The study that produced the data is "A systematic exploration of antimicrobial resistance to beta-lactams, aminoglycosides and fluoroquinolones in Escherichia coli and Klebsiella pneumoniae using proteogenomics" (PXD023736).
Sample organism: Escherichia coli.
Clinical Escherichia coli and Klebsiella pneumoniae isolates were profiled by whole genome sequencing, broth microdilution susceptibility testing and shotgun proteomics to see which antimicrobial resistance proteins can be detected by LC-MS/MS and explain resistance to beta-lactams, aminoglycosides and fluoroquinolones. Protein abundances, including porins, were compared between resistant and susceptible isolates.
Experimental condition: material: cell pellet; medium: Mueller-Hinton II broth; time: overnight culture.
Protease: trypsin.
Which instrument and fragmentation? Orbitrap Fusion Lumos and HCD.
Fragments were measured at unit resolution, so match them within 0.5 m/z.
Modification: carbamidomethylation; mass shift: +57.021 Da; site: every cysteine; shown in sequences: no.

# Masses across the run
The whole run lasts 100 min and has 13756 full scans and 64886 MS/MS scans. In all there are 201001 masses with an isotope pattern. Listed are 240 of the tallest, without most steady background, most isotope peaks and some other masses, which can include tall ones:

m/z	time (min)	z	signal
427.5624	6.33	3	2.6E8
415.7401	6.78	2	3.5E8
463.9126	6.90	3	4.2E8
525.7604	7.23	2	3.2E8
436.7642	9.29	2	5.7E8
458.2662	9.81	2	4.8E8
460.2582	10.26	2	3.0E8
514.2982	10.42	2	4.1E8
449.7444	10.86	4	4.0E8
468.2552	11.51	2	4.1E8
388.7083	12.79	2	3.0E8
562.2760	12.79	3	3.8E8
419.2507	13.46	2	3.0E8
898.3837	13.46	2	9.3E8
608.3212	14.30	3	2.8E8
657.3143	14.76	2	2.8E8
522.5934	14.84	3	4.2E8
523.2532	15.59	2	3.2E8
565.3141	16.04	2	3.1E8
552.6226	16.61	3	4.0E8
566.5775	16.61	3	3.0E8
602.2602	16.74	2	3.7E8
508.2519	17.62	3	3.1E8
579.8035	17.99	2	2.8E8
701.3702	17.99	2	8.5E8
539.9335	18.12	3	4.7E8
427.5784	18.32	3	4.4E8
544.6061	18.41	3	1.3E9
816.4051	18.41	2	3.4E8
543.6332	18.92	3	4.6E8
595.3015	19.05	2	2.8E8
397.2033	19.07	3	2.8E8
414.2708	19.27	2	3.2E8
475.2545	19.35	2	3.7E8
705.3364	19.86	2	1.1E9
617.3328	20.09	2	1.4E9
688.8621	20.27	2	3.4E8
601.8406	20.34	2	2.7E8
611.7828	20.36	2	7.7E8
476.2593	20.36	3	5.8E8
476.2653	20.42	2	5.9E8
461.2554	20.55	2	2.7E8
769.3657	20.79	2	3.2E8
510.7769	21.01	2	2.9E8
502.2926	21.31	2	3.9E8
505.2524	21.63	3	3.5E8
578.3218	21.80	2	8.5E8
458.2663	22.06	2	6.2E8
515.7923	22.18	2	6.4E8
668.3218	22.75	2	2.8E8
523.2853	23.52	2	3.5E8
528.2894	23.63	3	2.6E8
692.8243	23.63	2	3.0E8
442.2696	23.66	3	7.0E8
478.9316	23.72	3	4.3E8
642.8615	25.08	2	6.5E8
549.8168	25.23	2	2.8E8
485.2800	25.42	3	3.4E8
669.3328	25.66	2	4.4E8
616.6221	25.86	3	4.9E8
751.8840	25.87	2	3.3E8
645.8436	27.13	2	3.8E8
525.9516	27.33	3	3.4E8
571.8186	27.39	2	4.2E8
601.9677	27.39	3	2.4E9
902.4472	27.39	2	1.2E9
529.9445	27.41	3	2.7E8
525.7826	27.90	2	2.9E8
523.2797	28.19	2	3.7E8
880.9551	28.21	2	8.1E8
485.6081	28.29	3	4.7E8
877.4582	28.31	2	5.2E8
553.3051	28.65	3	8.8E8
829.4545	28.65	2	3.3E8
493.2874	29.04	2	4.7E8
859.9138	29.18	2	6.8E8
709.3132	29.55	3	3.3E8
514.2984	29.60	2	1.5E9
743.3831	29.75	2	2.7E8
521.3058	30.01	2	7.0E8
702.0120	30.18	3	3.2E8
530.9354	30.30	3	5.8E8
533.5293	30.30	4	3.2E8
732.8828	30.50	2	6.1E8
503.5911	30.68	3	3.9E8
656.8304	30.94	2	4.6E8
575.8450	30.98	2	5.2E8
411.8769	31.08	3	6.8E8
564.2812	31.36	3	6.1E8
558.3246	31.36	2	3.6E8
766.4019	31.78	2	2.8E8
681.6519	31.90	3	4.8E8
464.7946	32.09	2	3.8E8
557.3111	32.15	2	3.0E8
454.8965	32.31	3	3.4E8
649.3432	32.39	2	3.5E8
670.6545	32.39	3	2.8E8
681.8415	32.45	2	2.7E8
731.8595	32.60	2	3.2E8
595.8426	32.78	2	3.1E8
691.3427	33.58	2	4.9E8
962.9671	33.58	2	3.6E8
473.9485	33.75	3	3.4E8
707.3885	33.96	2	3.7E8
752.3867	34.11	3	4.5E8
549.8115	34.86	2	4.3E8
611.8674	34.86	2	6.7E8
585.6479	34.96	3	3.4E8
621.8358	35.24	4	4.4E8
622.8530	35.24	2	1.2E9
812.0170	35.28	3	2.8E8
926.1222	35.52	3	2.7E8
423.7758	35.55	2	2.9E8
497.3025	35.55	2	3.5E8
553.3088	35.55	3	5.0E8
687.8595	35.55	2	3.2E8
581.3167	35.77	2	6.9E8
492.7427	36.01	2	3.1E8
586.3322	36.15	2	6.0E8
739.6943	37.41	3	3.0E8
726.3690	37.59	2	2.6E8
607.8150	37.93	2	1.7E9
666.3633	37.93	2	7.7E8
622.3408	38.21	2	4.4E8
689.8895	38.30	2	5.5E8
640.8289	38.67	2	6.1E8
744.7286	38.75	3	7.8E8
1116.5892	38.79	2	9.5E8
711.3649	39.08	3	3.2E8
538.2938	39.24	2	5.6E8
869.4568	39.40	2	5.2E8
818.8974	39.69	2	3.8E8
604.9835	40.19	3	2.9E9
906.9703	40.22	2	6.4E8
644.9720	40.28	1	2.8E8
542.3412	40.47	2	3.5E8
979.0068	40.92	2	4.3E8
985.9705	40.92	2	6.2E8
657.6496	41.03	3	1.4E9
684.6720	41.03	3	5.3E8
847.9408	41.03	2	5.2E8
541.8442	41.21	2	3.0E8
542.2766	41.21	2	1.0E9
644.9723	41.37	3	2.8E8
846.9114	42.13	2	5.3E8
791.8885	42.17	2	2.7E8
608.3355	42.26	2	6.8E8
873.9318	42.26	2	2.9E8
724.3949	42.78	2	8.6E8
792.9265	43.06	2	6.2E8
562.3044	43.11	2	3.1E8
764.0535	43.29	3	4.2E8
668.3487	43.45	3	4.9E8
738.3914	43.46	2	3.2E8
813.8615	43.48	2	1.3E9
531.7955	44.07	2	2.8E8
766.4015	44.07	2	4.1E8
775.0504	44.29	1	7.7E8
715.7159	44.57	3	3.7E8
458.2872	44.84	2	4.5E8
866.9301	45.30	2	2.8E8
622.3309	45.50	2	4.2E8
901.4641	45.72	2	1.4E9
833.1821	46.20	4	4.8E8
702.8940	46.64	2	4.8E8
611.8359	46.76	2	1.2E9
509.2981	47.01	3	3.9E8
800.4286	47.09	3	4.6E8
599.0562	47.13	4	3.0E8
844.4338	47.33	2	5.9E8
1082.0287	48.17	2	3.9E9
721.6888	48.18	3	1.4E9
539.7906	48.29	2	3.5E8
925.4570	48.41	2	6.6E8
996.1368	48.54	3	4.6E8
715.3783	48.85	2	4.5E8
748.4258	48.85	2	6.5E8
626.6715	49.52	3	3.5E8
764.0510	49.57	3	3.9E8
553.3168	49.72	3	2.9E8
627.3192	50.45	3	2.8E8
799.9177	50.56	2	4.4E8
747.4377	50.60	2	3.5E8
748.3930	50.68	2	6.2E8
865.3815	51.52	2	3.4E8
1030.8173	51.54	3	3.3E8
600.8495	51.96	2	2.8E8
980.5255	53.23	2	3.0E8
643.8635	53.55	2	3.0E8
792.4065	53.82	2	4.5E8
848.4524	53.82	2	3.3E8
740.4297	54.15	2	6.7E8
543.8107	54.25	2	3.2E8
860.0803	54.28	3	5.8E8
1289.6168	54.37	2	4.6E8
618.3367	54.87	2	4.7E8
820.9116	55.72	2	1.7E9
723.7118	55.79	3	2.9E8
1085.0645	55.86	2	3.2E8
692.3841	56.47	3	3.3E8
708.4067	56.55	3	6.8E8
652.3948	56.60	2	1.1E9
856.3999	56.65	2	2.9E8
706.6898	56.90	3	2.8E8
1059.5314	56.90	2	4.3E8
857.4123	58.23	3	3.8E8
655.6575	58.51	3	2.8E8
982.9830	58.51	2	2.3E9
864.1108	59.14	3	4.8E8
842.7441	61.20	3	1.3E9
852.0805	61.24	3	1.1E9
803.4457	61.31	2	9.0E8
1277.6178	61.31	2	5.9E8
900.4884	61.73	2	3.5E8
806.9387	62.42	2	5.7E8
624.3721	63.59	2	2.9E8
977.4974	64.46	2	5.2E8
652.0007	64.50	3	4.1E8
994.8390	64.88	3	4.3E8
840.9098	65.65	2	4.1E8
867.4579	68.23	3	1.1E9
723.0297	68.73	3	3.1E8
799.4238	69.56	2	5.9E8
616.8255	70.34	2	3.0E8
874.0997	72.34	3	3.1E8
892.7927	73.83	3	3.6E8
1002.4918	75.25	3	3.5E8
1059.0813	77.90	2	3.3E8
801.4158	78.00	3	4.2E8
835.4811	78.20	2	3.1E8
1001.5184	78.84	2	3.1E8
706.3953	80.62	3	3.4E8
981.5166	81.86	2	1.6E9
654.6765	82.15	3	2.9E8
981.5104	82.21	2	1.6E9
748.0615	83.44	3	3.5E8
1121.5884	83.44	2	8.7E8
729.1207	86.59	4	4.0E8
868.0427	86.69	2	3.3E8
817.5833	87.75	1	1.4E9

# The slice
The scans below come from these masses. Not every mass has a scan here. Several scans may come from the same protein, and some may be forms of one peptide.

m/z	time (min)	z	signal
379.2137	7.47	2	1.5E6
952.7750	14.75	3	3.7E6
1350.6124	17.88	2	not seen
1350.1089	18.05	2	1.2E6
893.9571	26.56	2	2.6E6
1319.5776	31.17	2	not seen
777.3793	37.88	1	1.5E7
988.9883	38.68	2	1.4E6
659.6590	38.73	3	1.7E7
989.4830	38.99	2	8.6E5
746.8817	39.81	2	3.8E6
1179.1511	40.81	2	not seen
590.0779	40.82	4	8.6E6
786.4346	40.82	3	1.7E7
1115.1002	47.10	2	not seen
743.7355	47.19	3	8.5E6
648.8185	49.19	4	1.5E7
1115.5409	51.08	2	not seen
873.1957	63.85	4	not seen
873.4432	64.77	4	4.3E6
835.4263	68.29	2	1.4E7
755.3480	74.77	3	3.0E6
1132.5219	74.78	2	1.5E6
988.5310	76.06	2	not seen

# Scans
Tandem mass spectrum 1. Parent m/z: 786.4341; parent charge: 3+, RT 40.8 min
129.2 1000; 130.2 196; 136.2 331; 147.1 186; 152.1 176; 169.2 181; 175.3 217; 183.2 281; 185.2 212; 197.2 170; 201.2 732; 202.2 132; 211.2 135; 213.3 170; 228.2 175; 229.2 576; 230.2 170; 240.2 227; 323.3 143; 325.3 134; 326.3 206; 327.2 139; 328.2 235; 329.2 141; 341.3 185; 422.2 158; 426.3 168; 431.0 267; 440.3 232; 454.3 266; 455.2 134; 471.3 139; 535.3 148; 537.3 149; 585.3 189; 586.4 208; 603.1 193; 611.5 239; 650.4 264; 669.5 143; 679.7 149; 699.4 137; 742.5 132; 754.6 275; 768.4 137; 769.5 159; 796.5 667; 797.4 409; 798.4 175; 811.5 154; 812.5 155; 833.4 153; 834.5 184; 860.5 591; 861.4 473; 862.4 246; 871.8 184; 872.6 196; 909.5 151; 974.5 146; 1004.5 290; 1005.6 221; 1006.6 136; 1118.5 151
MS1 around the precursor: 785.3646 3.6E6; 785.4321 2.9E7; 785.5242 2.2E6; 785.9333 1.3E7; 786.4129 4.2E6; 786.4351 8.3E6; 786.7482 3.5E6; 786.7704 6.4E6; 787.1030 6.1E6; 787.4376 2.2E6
Candidate peptides: {"KVLVNDKGGNLM(ox)VLPLDQM(ox)LK": "almost certain"}
Source protein: Protein HflK (hflK, P0ABC8)
What each peak is:
  147.1 y_1
  535.3 y_4
  650.4 y_5
  860.5 y_7
  228.2 b_2
  341.3 b_3
  440.3 b_4
  669.5 b_6
  129.2 y_1-H2O
  211.2 b_2-NH3
  323.3 b_3-H2O

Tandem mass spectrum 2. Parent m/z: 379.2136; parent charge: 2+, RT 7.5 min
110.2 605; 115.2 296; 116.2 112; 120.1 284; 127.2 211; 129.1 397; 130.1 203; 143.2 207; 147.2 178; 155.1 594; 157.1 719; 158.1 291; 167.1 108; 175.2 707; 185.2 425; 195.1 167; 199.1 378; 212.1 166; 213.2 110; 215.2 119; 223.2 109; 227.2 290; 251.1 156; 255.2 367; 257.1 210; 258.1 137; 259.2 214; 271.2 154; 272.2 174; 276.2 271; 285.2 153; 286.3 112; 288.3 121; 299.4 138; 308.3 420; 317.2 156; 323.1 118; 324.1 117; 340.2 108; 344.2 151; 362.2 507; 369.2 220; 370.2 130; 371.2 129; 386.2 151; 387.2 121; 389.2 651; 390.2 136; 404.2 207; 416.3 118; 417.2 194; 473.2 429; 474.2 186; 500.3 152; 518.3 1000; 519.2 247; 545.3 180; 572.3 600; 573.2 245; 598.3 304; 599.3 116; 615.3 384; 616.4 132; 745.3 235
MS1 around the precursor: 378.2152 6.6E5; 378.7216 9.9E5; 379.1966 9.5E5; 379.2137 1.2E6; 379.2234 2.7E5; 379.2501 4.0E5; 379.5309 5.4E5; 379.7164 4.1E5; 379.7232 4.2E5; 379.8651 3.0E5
Candidate peptides: none found

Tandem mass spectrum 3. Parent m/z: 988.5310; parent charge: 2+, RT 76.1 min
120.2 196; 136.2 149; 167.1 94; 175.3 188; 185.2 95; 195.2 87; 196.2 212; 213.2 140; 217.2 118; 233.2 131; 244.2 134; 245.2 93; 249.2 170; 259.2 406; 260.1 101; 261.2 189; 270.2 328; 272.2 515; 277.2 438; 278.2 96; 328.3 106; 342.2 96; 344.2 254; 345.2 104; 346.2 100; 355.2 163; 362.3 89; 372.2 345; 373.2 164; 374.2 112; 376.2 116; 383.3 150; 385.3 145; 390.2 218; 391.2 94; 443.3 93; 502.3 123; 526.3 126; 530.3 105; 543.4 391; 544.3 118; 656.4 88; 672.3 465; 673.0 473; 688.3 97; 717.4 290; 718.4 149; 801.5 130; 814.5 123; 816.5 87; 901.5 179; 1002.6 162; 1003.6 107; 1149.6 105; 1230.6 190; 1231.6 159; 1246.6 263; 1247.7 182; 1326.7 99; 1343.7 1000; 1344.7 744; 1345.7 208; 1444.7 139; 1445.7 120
Candidate peptides: {"DGVLFTPPFTSSALPGITR": "almost certain"}
Source protein: Branched-chain-amino-acid aminotransferase (ilvE, P0AB82)
What each peak is:
  175.3 y_1
  543.4 y_5
  656.4 y_6
  814.5 y_8
  901.5 y_9
  1002.6 y_10
  1149.6 y_11
  1246.6 y_12
  1343.7 y_13
  672.3 y_13^2+
  1444.7 y_14
  272.2 b_3
  385.3 b_4
  259.2 y_2-NH3
  372.2 y_3-NH3
  526.3 y_5-NH3
  1326.7 y_13-NH3
  244.2 a_3
  120.2 imm F
  544.3 y_5 M+1
  1003.6 y_10 M+1
  1247.7 y_12 M+1
  1344.7 y_13 M+1
  1445.7 y_14 M+1

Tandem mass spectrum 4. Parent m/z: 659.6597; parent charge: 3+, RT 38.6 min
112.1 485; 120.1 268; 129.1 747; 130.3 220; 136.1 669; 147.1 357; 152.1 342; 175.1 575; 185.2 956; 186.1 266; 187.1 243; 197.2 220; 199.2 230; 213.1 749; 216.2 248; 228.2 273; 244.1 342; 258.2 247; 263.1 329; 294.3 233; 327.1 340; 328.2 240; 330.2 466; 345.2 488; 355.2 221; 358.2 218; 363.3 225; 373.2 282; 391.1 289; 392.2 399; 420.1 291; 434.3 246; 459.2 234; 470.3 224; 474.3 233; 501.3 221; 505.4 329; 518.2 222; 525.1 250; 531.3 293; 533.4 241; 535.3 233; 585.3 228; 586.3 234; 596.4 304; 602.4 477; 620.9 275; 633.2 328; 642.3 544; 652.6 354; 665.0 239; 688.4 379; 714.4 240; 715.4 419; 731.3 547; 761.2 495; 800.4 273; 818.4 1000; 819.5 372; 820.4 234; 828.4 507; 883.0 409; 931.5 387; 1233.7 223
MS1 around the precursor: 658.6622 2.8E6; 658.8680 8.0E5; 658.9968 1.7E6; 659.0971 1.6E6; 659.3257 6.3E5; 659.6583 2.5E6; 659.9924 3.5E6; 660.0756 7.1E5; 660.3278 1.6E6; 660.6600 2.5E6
Candidate peptides: {"VLNEM(ox)AADDALSEAVREK": "almost certain"}
Source protein: UPF0253 protein YaeP (yaeP, P0A8K6)
What each peak is:
  147.1 y_1
  531.3 y_4
  602.4 y_5
  731.3 y_6
  818.4 y_7
  931.5 y_8
  652.6 y_12^2+
  459.2 y_13^3+
  761.2 y_14^2+
  883.0 y_16^2+
  213.1 b_2
  327.1 b_3
  129.1 y_1-H2O
  258.2 y_2-H2O
  800.4 y_7-H2O
  586.3 b_5-NH3
  185.2 a_2
  373.2 y_10^3+ or b_7^2+
  585.3 b_5-H2O or y_5-NH3
  819.5 y_7 M+1

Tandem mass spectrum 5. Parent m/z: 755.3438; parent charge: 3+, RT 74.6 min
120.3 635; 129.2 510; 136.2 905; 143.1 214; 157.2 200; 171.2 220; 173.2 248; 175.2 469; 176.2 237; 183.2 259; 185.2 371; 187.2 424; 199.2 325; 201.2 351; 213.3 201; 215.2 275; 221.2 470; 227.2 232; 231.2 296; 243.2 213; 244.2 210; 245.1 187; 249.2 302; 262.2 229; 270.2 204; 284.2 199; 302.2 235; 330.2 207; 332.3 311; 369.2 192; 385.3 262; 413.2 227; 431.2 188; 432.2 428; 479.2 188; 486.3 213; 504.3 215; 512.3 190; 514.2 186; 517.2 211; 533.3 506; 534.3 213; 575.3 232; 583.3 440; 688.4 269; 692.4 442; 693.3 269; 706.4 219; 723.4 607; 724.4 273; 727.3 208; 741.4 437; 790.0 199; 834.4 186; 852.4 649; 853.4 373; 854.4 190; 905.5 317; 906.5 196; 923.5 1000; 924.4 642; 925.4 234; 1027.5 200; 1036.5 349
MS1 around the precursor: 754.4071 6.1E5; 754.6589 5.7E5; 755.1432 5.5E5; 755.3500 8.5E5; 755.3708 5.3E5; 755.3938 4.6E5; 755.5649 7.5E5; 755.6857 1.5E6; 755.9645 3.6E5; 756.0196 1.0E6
Candidate peptides: {"FTTFDDVDDATIAEW(kyn)TGLSR": "highly likely"}
Source protein: Mannosyl-3-phosphoglycerate phosphatase (yedP, Q8XB99)
What each peak is:
  175.2 y_1
  262.2 y_2
  432.2 y_4
  533.3 y_5
  723.4 y_6
  852.4 y_7
  923.5 y_8
  1036.5 y_9
  249.2 b_2
  727.3 b_6
  157.2 y_1-H2O
  706.4 y_6-NH3
  834.4 y_7-H2O
  231.2 b_2-H2O
  479.2 b_4-H2O
  221.2 a_2
  534.3 y_5 M+1
  724.4 y_6 M+1
  853.4 y_7 M+1
  924.4 y_8 M+1

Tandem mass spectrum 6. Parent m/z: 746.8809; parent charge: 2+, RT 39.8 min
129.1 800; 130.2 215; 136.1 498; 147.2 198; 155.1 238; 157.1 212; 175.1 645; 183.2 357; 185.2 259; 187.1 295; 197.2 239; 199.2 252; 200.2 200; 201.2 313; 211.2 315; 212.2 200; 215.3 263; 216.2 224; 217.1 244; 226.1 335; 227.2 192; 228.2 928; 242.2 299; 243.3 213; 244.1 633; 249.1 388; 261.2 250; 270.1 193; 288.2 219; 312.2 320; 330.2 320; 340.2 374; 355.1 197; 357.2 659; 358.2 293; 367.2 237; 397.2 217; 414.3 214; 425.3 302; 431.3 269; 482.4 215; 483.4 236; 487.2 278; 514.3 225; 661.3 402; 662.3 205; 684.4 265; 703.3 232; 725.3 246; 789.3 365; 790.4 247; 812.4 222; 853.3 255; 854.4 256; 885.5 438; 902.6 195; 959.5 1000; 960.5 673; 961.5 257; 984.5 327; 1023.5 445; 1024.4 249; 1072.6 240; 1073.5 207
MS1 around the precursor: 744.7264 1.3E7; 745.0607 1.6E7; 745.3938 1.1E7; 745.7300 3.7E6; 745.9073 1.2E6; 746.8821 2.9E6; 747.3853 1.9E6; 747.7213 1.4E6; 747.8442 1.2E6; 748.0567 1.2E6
Candidate peptides: {"LNELGLQFM(ox)QGAR": "almost certain"}
Source protein: Mannosyl-3-phosphoglycerate phosphatase (yedP, Q8XB99)
What each peak is:
  175.1 y_1
  431.3 y_4
  725.3 y_6
  853.3 y_7
  1023.5 y_9
  228.2 b_2
  357.2 b_3
  157.1 y_1-H2O
  414.3 y_4-NH3
  211.2 b_2-NH3
  340.2 b_3-NH3
  1024.4 y_9 M+1

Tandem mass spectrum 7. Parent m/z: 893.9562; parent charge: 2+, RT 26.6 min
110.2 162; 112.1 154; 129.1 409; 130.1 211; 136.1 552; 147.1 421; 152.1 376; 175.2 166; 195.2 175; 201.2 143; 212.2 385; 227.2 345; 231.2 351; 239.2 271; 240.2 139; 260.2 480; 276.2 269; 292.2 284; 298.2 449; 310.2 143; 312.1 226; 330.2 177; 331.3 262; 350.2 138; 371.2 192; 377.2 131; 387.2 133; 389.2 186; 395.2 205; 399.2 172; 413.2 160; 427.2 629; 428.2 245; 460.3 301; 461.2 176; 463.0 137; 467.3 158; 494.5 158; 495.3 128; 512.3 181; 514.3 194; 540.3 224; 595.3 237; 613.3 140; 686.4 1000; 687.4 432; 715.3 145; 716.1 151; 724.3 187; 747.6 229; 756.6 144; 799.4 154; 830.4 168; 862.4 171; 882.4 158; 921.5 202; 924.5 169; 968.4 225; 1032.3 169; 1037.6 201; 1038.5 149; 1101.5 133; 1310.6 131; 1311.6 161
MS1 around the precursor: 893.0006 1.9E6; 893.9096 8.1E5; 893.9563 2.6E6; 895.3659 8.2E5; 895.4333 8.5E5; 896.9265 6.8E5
Candidate peptides: {"M(ox)KHTVEVM(ox)IPEAEIK": "almost certain"}
Source protein: Hypoxanthine phosphoribosyltransferase (hpt, P0A9M2)
What each peak is:
  147.1 y_1
  260.2 y_2
  389.2 y_3
  460.3 y_4
  686.4 y_6
  799.4 y_7
  756.6 y_13^2+
  276.2 b_2
  413.2 b_3
  514.3 b_4
  613.3 b_5
  1101.5 b_9
  129.1 y_1-H2O
  371.2 y_3-H2O
  395.2 b_3-H2O
  595.3 b_5-H2O
  724.3 b_6-H2O
  1310.6 b_11-NH3
  110.2 imm H
  687.4 y_6 M+1

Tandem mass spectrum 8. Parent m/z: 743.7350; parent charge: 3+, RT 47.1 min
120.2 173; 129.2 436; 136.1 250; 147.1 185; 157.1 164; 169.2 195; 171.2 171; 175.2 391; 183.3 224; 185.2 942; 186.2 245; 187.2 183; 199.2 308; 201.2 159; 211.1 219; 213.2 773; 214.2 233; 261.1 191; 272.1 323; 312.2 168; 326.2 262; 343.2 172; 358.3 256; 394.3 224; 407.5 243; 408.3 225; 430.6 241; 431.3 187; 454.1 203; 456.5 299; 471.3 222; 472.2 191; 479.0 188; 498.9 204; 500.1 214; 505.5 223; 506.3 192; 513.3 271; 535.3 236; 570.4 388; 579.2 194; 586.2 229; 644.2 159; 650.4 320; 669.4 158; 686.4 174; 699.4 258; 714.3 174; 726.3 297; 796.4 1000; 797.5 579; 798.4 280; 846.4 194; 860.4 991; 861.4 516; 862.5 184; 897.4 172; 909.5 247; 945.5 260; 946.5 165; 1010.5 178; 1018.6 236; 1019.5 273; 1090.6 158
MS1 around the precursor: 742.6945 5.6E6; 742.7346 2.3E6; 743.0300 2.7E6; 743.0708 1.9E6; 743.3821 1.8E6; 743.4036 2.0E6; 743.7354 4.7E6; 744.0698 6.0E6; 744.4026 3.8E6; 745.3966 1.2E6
Compared with scan 1, the neutral mass is about 128.10 Da lighter. Recurring here: scan 1's y_1, y_4, y_5 and y_7. Moved by the same mass: scan 1's b_3 to 213.2 (b_2 here), b_4 to 312.2 (b_3 here).
Candidate peptides: {"VLVNDKGGNLM(ox)VLPLDQM(ox)LK": "almost certain"}
Source protein: Protein HflK (hflK, P0ABC8)
What each peak is:
  147.1 y_1
  535.3 y_4
  650.4 y_5
  860.4 y_7
  213.2 b_2
  312.2 b_3
  669.4 b_6
  726.3 b_7
  897.4 b_9
  1010.5 b_10
  579.2 b_11^2+
  129.2 y_1-H2O
  570.4 b_11-H2O^2+
  185.2 a_2
  513.3 a_5
  861.4 y_7 M+1

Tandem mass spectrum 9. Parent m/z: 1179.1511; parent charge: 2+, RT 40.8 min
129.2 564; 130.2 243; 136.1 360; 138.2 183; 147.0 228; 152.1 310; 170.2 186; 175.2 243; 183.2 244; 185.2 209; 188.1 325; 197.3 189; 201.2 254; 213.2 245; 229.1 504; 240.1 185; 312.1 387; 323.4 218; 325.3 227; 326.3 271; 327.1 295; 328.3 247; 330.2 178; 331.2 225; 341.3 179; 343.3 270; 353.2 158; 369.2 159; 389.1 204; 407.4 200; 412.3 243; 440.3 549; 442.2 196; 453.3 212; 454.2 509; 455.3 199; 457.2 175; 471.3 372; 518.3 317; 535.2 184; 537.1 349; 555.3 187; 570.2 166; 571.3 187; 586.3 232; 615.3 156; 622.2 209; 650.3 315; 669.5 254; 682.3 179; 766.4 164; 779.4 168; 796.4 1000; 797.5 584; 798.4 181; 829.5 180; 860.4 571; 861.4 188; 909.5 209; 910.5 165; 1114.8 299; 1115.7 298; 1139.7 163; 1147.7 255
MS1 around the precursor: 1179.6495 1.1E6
Same neutral mass as scan 1, in a different charge state and at about the same time. The peaks in common include scan 1's b_3, b_4, b_6, y_1, y_4, y_5 and y_7.
Candidate peptides: {"KVLVNDKGGNLM(ox)VLPLDQM(ox)LK": "almost certain"}
Source protein: Protein HflK (hflK, P0ABC8)
What each peak is:
  147.0 y_1
  535.2 y_4
  650.3 y_5
  860.4 y_7
  341.3 b_3
  440.3 b_4
  669.5 b_6
  518.3 y_4-NH3
  779.4 b_7-H2O
  412.3 a_4
  861.4 y_7 M+1

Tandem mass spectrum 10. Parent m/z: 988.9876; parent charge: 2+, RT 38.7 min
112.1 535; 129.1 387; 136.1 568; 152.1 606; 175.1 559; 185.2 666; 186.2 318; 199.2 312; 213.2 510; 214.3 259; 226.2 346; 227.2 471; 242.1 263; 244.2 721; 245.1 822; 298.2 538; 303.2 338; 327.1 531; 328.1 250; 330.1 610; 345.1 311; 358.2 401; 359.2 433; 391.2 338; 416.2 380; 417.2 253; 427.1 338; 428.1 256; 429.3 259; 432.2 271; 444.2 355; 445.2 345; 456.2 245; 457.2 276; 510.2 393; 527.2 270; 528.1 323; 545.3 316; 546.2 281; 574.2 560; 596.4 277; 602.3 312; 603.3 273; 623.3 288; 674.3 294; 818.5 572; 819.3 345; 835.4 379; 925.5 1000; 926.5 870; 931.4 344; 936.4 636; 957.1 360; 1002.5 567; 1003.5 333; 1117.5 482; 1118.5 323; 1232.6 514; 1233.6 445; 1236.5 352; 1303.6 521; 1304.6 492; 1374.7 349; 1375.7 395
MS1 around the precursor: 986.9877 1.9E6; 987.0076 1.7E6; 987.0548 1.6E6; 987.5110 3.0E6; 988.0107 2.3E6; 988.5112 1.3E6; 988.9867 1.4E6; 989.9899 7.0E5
Same neutral mass as scan 4, in a different charge state and at about the same time. The peaks in common include that scan's b_2, b_3, y_5, y_7 and y_8.
Candidate peptides: {"VLNEM(ox)AADDALSEAVREK": "almost certain"}
Source protein: UPF0253 protein YaeP (yaeP, P0A8K6)
What each peak is:
  432.2 y_3
  602.3 y_5
  818.5 y_7
  931.4 y_8
  1002.5 y_9
  1117.5 y_10
  1232.6 y_11
  1303.6 y_12
  1374.7 y_13
  213.2 b_2
  327.1 b_3
  456.2 b_4
  674.3 b_6
  1375.7 b_13
  129.1 y_1-H2O
  185.2 a_2
  819.3 y_7 M+1
  1003.5 y_9 M+1
  1118.5 y_10 M+1
  1233.6 y_11 M+1
  1304.6 y_12 M+1

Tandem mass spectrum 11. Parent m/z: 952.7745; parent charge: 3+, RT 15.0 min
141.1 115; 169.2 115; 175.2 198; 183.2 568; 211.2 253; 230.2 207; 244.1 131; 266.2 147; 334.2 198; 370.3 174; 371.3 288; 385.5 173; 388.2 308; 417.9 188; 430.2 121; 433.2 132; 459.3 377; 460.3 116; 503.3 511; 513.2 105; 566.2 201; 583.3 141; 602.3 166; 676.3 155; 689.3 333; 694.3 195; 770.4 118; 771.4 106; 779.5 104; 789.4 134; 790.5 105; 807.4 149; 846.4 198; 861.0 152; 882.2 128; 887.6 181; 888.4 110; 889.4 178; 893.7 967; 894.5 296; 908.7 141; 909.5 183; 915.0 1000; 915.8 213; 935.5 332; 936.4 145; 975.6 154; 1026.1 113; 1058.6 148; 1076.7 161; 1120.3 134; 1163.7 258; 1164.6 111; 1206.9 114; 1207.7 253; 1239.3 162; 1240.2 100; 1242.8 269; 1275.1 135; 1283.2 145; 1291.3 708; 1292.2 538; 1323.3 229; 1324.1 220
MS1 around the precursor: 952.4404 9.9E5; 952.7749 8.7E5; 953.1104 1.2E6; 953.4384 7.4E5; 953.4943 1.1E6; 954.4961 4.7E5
Candidate peptides: {"LPPASSSTTSGASNTSSTSQGDIM(ox)DQRR selected as M+1": "about even"}
Source protein: Protein HflK (hflK, P0ABC8), if the peptide is right
What each peak is:
  175.2 y_1
  459.3 y_3
  230.2 y_3^2+
  417.9 y_6^2+
  935.5 y_17^2+
  1239.3 y_24^2+
  1323.3 y_26^2+
  915.0 y_27^3+
  211.2 b_2
  183.2 a_2
  460.3 y_3 M+1

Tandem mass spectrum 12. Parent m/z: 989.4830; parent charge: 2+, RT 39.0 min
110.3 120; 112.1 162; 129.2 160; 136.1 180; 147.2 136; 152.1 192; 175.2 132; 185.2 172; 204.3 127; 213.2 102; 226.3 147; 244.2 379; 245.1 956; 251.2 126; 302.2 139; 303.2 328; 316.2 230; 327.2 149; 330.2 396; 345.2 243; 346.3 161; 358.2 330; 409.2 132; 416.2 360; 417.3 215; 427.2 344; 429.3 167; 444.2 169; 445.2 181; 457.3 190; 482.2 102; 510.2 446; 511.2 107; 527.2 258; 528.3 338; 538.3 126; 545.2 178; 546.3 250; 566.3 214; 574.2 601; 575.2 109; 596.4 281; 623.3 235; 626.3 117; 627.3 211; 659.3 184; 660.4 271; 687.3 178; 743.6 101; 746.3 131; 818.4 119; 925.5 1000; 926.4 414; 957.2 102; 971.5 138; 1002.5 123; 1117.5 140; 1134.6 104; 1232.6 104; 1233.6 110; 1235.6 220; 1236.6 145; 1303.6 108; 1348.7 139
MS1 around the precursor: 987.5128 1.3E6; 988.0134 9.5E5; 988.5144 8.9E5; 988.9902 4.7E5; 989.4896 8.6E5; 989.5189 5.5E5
Candidate peptides: {"VLNEM(ox)AADDALSEAVREK selected as M+1": "highly likely"}
Source protein: UPF0253 protein YaeP (yaeP, P0A8K6)
What each peak is:
  147.2 y_1
  818.4 y_7
  1002.5 y_9
  1117.5 y_10
  1232.6 y_11
  1303.6 y_12
  213.2 b_2
  327.2 b_3
  129.2 y_1-H2O
  185.2 a_2

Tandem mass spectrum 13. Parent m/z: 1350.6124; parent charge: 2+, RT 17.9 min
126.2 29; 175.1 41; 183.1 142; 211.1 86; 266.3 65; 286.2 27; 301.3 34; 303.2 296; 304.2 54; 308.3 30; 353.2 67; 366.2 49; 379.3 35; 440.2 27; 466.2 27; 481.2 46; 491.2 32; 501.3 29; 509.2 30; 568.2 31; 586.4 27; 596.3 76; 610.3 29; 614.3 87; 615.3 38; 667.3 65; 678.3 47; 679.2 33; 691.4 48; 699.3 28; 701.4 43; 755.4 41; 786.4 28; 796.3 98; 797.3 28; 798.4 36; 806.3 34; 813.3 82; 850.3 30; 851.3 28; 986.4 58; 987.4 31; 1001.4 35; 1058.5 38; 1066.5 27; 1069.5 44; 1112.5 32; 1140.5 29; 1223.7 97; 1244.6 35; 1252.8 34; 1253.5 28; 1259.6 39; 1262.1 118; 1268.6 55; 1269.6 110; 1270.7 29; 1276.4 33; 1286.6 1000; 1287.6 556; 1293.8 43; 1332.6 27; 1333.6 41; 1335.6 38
Candidate peptides: {"LPPASSSTTSGASNTSSTSQGDIM(ox)DQR selected as M+1": "highly likely", "LPPASSSTTSGASN(deam)TSSTSQGDIM(ox)DQR": "less likely"}
The 1 Da shift has two readings: isotope or deamidation.
Source protein: Protein HflK (hflK, P0ABC8)
What each peak is for the leading candidate:
  175.1 y_1
  303.2 y_2
  678.3 y_5
  850.3 y_7
  211.1 b_2
  308.3 b_3
  379.3 b_4
  466.2 b_5
  986.4 b_11
  286.2 y_2-NH3
  183.1 a_2
  813.3 y_15-H2O^2+ or y_15-NH3^2+
  987.4 b_11 M+1

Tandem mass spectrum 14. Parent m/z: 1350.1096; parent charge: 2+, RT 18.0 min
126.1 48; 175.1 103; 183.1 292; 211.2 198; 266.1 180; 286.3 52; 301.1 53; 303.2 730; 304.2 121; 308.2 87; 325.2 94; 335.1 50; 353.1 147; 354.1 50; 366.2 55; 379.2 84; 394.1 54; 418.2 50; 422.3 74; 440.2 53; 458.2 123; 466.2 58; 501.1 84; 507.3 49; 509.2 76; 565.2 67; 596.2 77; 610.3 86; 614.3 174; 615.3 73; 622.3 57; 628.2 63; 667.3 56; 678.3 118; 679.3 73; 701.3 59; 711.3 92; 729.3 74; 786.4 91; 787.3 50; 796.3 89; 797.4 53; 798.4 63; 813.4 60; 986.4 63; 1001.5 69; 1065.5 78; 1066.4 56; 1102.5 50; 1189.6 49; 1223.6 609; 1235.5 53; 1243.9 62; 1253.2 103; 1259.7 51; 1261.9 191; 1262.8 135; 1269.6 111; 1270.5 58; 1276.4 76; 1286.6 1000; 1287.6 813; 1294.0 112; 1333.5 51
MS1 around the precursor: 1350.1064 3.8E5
Candidate peptides: {"LPPASSSTTSGASNTSSTSQGDIM(ox)DQR": "almost certain"}
Source protein: Protein HflK (hflK, P0ABC8)
What each peak is:
  175.1 y_1
  303.2 y_2
  418.2 y_3
  565.2 y_4
  678.3 y_5
  1065.5 y_9
  1294.0 y_26^2+
  211.2 b_2
  308.2 b_3
  379.2 b_4
  466.2 b_5
  986.4 b_11
  286.3 y_2-NH3
  1235.5 y_11-H2O
  622.3 b_7-H2O
  183.1 a_2
  1066.4 y_9 M+1

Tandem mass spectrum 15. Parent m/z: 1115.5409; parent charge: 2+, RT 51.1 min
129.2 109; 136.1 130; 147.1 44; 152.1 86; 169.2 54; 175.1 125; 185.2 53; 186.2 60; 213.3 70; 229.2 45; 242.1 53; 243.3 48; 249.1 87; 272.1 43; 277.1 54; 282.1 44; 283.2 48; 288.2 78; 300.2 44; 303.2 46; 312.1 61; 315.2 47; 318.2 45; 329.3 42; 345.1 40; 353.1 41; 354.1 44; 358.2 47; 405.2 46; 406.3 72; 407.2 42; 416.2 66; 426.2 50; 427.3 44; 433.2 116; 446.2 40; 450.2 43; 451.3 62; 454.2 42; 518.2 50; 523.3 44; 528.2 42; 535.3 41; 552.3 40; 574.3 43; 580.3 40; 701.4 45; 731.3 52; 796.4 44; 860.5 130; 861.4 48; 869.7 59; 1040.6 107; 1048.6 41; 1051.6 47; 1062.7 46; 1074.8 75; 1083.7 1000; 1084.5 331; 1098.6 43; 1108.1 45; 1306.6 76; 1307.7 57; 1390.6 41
Candidate peptides: {"IYRFPVSQSIDELM(ox)EACR": "highly likely"}
Source protein: Branched-chain-amino-acid aminotransferase (ilvE, P0AB82)
What each peak is:
  175.1 y_1
  406.3 y_3
  535.3 y_4
  277.1 b_2
  433.2 b_3
  580.3 b_4
  1306.6 b_11
  318.2 y_2-NH3
  518.2 y_4-NH3
  416.2 b_3-NH3
  249.1 a_2
  405.2 a_3
  552.3 a_4
  136.1 imm Y
  1307.7 b_11 M+1

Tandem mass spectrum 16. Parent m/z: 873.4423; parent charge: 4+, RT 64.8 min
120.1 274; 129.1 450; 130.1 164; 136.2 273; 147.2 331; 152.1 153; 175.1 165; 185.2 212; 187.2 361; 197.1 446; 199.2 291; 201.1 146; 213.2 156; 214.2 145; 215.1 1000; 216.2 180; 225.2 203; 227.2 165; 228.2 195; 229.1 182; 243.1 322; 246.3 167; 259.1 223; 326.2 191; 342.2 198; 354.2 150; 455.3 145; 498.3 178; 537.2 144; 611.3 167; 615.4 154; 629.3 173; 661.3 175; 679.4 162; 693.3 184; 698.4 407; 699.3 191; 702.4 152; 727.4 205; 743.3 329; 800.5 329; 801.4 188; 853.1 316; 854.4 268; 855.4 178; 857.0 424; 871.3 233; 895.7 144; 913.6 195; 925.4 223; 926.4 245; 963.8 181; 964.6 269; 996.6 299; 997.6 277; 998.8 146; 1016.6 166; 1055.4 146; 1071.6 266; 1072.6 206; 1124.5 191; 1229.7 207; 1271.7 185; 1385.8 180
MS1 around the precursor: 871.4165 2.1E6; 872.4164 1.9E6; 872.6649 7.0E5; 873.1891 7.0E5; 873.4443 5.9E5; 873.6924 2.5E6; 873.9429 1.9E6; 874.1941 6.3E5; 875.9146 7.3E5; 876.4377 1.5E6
Candidate peptides: {"ELEETIRPYDM(ox)GITLLDVNFQAARPPEEVK selected as M+1": "about even", "ELEETIR(cit)PYDM(ox)GITLLDVNFQAARPPEEVK": "less likely"}
Source protein: Protein HflK (hflK, P0ABC8), if the peptide is right
What each peak is for the leading candidate:
  147.2 y_1
  246.3 y_2
  698.4 y_6
  854.4 y_7
  925.4 y_8
  996.6 y_9
  1124.5 y_10
  1271.7 y_11
  1385.8 y_12
  693.3 y_12^2+
  800.5 y_14^2+
  857.0 y_15^2+
  913.6 y_16^2+
  243.1 b_2
  129.1 y_1-H2O
  354.2 b_3-H2O
  215.1 a_2
  120.1 imm F
  136.2 imm Y
  699.3 y_6 M+1
  855.4 y_7 M+1

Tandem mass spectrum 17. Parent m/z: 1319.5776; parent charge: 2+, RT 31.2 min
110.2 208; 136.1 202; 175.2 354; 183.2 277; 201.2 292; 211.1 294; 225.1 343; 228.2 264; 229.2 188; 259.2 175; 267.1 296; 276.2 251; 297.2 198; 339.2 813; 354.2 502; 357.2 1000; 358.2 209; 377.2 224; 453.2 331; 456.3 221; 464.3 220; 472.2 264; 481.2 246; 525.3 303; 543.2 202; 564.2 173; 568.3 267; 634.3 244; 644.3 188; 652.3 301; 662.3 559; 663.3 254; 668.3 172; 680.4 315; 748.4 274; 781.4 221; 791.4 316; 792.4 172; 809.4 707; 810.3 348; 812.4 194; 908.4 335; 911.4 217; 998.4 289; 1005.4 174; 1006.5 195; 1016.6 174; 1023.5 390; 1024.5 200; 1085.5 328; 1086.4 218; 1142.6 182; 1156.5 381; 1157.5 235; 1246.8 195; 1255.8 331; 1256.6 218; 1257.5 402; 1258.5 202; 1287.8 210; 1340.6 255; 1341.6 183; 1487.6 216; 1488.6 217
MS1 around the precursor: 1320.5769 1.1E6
Candidate peptides: {"EVQVSHEVDFM(ox)TASSYGSGM(ox)STTR": "almost certain"}
Source protein: Hypoxanthine phosphoribosyltransferase (hpt, P0A9M2)
What each peak is:
  175.2 y_1
  276.2 y_2
  377.2 y_3
  464.3 y_4
  668.3 y_6
  812.4 y_8
  357.2 b_3
  456.3 b_4
  543.2 b_5
  680.4 b_6
  809.4 b_7
  908.4 b_8
  1023.5 b_9
  259.2 y_2-NH3
  211.1 b_2-H2O
  339.2 b_3-H2O
  525.3 b_5-H2O
  662.3 b_6-H2O
  791.4 b_7-H2O
  1005.4 b_9-H2O
  1006.5 b_9-NH3
  201.2 a_2
  781.4 a_7
  1142.6 a_10
  652.3 a_6 or y_13-H2O^2+
  110.2 imm H
  136.1 imm Y
  358.2 b_3 M+1
  810.3 b_7 M+1
  1024.5 b_9 M+1

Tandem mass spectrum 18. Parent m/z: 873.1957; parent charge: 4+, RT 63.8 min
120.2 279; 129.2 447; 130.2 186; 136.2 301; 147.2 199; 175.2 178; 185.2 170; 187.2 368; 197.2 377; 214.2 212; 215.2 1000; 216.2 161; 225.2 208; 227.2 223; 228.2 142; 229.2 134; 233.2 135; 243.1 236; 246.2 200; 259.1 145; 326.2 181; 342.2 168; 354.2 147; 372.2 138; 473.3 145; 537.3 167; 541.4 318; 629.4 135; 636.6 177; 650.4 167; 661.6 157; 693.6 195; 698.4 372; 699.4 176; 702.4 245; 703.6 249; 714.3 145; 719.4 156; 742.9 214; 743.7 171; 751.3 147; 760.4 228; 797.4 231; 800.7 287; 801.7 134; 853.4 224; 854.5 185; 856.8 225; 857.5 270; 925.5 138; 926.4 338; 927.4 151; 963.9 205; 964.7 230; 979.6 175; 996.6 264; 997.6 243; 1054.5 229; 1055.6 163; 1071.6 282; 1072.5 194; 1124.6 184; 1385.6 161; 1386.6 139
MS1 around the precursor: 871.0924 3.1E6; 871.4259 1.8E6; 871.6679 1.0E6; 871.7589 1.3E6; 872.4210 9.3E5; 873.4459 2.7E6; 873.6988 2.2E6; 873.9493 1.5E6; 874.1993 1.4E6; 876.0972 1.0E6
Candidate peptides: {"ELEETIRPYDM(ox)GITLLDVNFQAARPPEEVK": "almost certain"}
Source protein: Protein HflK (hflK, P0ABC8)
What each peak is:
  147.2 y_1
  246.2 y_2
  698.4 y_6
  925.5 y_8
  996.6 y_9
  1124.6 y_10
  636.6 y_11^2+
  1385.6 y_12
  693.6 y_12^2+
  800.7 y_14^2+
  243.1 b_2
  372.2 b_3
  129.2 y_1-H2O
  979.6 y_9-NH3
  225.2 b_2-H2O
  354.2 b_3-H2O
  853.4 b_7-H2O
  215.2 a_2
  742.9 y_13^2+ or y_20-H2O^3+
  120.2 imm F
  136.2 imm Y
  699.4 y_6 M+1
  1386.6 y_12 M+1

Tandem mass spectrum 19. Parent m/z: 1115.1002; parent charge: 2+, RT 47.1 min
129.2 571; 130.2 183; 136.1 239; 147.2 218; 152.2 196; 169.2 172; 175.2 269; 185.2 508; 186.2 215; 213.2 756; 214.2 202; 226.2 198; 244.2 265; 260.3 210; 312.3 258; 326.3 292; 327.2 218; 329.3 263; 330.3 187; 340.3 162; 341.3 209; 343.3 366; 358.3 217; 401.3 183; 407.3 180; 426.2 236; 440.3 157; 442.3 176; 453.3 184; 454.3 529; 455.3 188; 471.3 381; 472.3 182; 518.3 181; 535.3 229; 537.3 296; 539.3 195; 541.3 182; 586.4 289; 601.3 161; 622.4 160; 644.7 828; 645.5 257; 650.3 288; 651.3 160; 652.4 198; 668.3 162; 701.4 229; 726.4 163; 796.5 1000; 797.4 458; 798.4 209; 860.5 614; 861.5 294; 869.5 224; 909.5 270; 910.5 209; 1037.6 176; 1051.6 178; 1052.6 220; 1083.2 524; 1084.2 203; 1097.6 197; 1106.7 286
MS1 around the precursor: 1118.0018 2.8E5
The same neutral mass as scan 8, at another charge and at about the same time. Shared peaks include scan 8's b_2, b_3, b_7, y_1, y_4, y_5 and y_7.
Candidate peptides: {"VLVNDKGGNLM(ox)VLPLDQM(ox)LK": "almost certain"}
Source protein: Protein HflK (hflK, P0ABC8)
What each peak is:
  147.2 y_1
  260.3 y_2
  407.3 y_3
  535.3 y_4
  650.3 y_5
  860.5 y_7
  213.2 b_2
  312.3 b_3
  426.2 b_4
  541.3 b_5
  726.4 b_7
  129.2 y_1-H2O
  518.3 y_4-NH3
  652.4 b_6-NH3
  185.2 a_2
  869.5 a_9
  861.5 y_7 M+1

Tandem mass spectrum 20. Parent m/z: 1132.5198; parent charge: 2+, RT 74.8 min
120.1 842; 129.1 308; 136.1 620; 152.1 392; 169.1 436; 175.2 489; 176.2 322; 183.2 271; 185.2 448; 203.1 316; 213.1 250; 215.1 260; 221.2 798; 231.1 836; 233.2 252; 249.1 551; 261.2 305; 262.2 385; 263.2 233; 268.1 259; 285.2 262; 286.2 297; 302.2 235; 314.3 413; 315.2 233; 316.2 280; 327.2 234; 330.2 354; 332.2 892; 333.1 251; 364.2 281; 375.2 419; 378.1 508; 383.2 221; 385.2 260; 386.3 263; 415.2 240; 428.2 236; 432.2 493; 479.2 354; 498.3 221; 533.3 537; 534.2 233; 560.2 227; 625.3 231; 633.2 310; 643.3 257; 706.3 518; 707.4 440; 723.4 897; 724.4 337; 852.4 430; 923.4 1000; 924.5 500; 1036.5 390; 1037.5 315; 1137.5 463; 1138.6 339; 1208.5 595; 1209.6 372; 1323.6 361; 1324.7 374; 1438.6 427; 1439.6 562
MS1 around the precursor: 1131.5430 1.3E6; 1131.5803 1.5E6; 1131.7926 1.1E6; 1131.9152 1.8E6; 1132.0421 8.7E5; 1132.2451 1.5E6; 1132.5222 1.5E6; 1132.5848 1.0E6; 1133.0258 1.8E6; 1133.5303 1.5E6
The same neutral mass as scan 5, in a different charge state and at about the same time. Shared peaks include scan 5's y_1, y_2, y_4, y_5, y_6, y_7, y_8 and y_9.
Candidate peptides: {"FTTFDDVDDATIAEW(kyn)TGLSR": "highly likely"}
Source protein: Mannosyl-3-phosphoglycerate phosphatase (yedP, Q8XB99)
What each peak is:
  175.2 y_1
  262.2 y_2
  375.2 y_3
  432.2 y_4
  533.3 y_5
  723.4 y_6
  852.4 y_7
  923.4 y_8
  1036.5 y_9
  1137.5 y_10
  1208.5 y_11
  1323.6 y_12
  1438.6 y_13
  249.1 b_2
  415.2 y_4-NH3
  231.1 b_2-H2O
  332.2 b_3-H2O
  479.2 b_4-H2O
  221.2 a_2
  534.2 y_5 M+1
  724.4 y_6 M+1
  924.5 y_8 M+1
  1037.5 y_9 M+1
  1138.6 y_10 M+1
  1209.6 y_11 M+1
  1324.7 y_12 M+1

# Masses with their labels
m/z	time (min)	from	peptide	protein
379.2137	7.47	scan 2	no label	-
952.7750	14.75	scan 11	LPPASSSTTSGASNTSSTSQGDIM(ox)DQRR selected as M+1 (uncertain)	hflK, if the peptide is right
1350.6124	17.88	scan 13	LPPASSSTTSGASNTSSTSQGDIM(ox)DQR selected as M+1	hflK
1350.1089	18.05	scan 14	LPPASSSTTSGASNTSSTSQGDIM(ox)DQR	hflK
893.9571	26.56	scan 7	M(ox)KHTVEVM(ox)IPEAEIK	hpt
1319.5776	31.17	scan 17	EVQVSHEVDFM(ox)TASSYGSGM(ox)STTR	hpt
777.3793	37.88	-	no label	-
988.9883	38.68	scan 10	VLNEM(ox)AADDALSEAVREK	yaeP
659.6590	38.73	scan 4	VLNEM(ox)AADDALSEAVREK	yaeP
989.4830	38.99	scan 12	VLNEM(ox)AADDALSEAVREK selected as M+1	yaeP
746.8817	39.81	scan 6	LNELGLQFM(ox)QGAR	yedP
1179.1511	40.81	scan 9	KVLVNDKGGNLM(ox)VLPLDQM(ox)LK	hflK
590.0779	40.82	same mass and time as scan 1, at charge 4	KVLVNDKGGNLM(ox)VLPLDQM(ox)LK	hflK
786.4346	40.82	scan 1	KVLVNDKGGNLM(ox)VLPLDQM(ox)LK	hflK
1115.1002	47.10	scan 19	VLVNDKGGNLM(ox)VLPLDQM(ox)LK	hflK
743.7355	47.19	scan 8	VLVNDKGGNLM(ox)VLPLDQM(ox)LK	hflK
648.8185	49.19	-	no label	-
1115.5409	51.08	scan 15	IYRFPVSQSIDELM(ox)EACR	ilvE
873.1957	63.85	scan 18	ELEETIRPYDM(ox)GITLLDVNFQAARPPEEVK	hflK
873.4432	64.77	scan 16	ELEETIRPYDM(ox)GITLLDVNFQAARPPEEVK selected as M+1 (uncertain)	hflK, if the peptide is right
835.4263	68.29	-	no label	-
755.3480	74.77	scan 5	FTTFDDVDDATIAEW(kyn)TGLSR	yedP
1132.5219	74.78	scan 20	FTTFDDVDDATIAEW(kyn)TGLSR	yedP
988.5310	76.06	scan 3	DGVLFTPPFTSSALPGITR	ilvE

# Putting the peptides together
- Scans 1, 8, 9, 13, 14, 18 and 19: 4 peptides of Protein HflK (hflK, P0ABC8). These scans cover residues 219-248, 340-360 and 379-405 of its 419 residues. Scans 11 and 16 may belong here too.
- Scans 3 and 15: 2 peptides of Branched-chain-amino-acid aminotransferase (ilvE, P0AB82). These scans cover residues 67-84 and 205-223 of its 309 residues.
- Scans 5, 6 and 20: 2 peptides of Mannosyl-3-phosphoglycerate phosphatase (yedP, Q8XB99). These scans cover residues 115-134 and 165-177 of its 271 residues.
- Scans 7 and 17: 2 peptides of Hypoxanthine phosphoribosyltransferase (hpt, P0A9M2). These scans cover residues 1-15 and 55-78 of its 178 residues.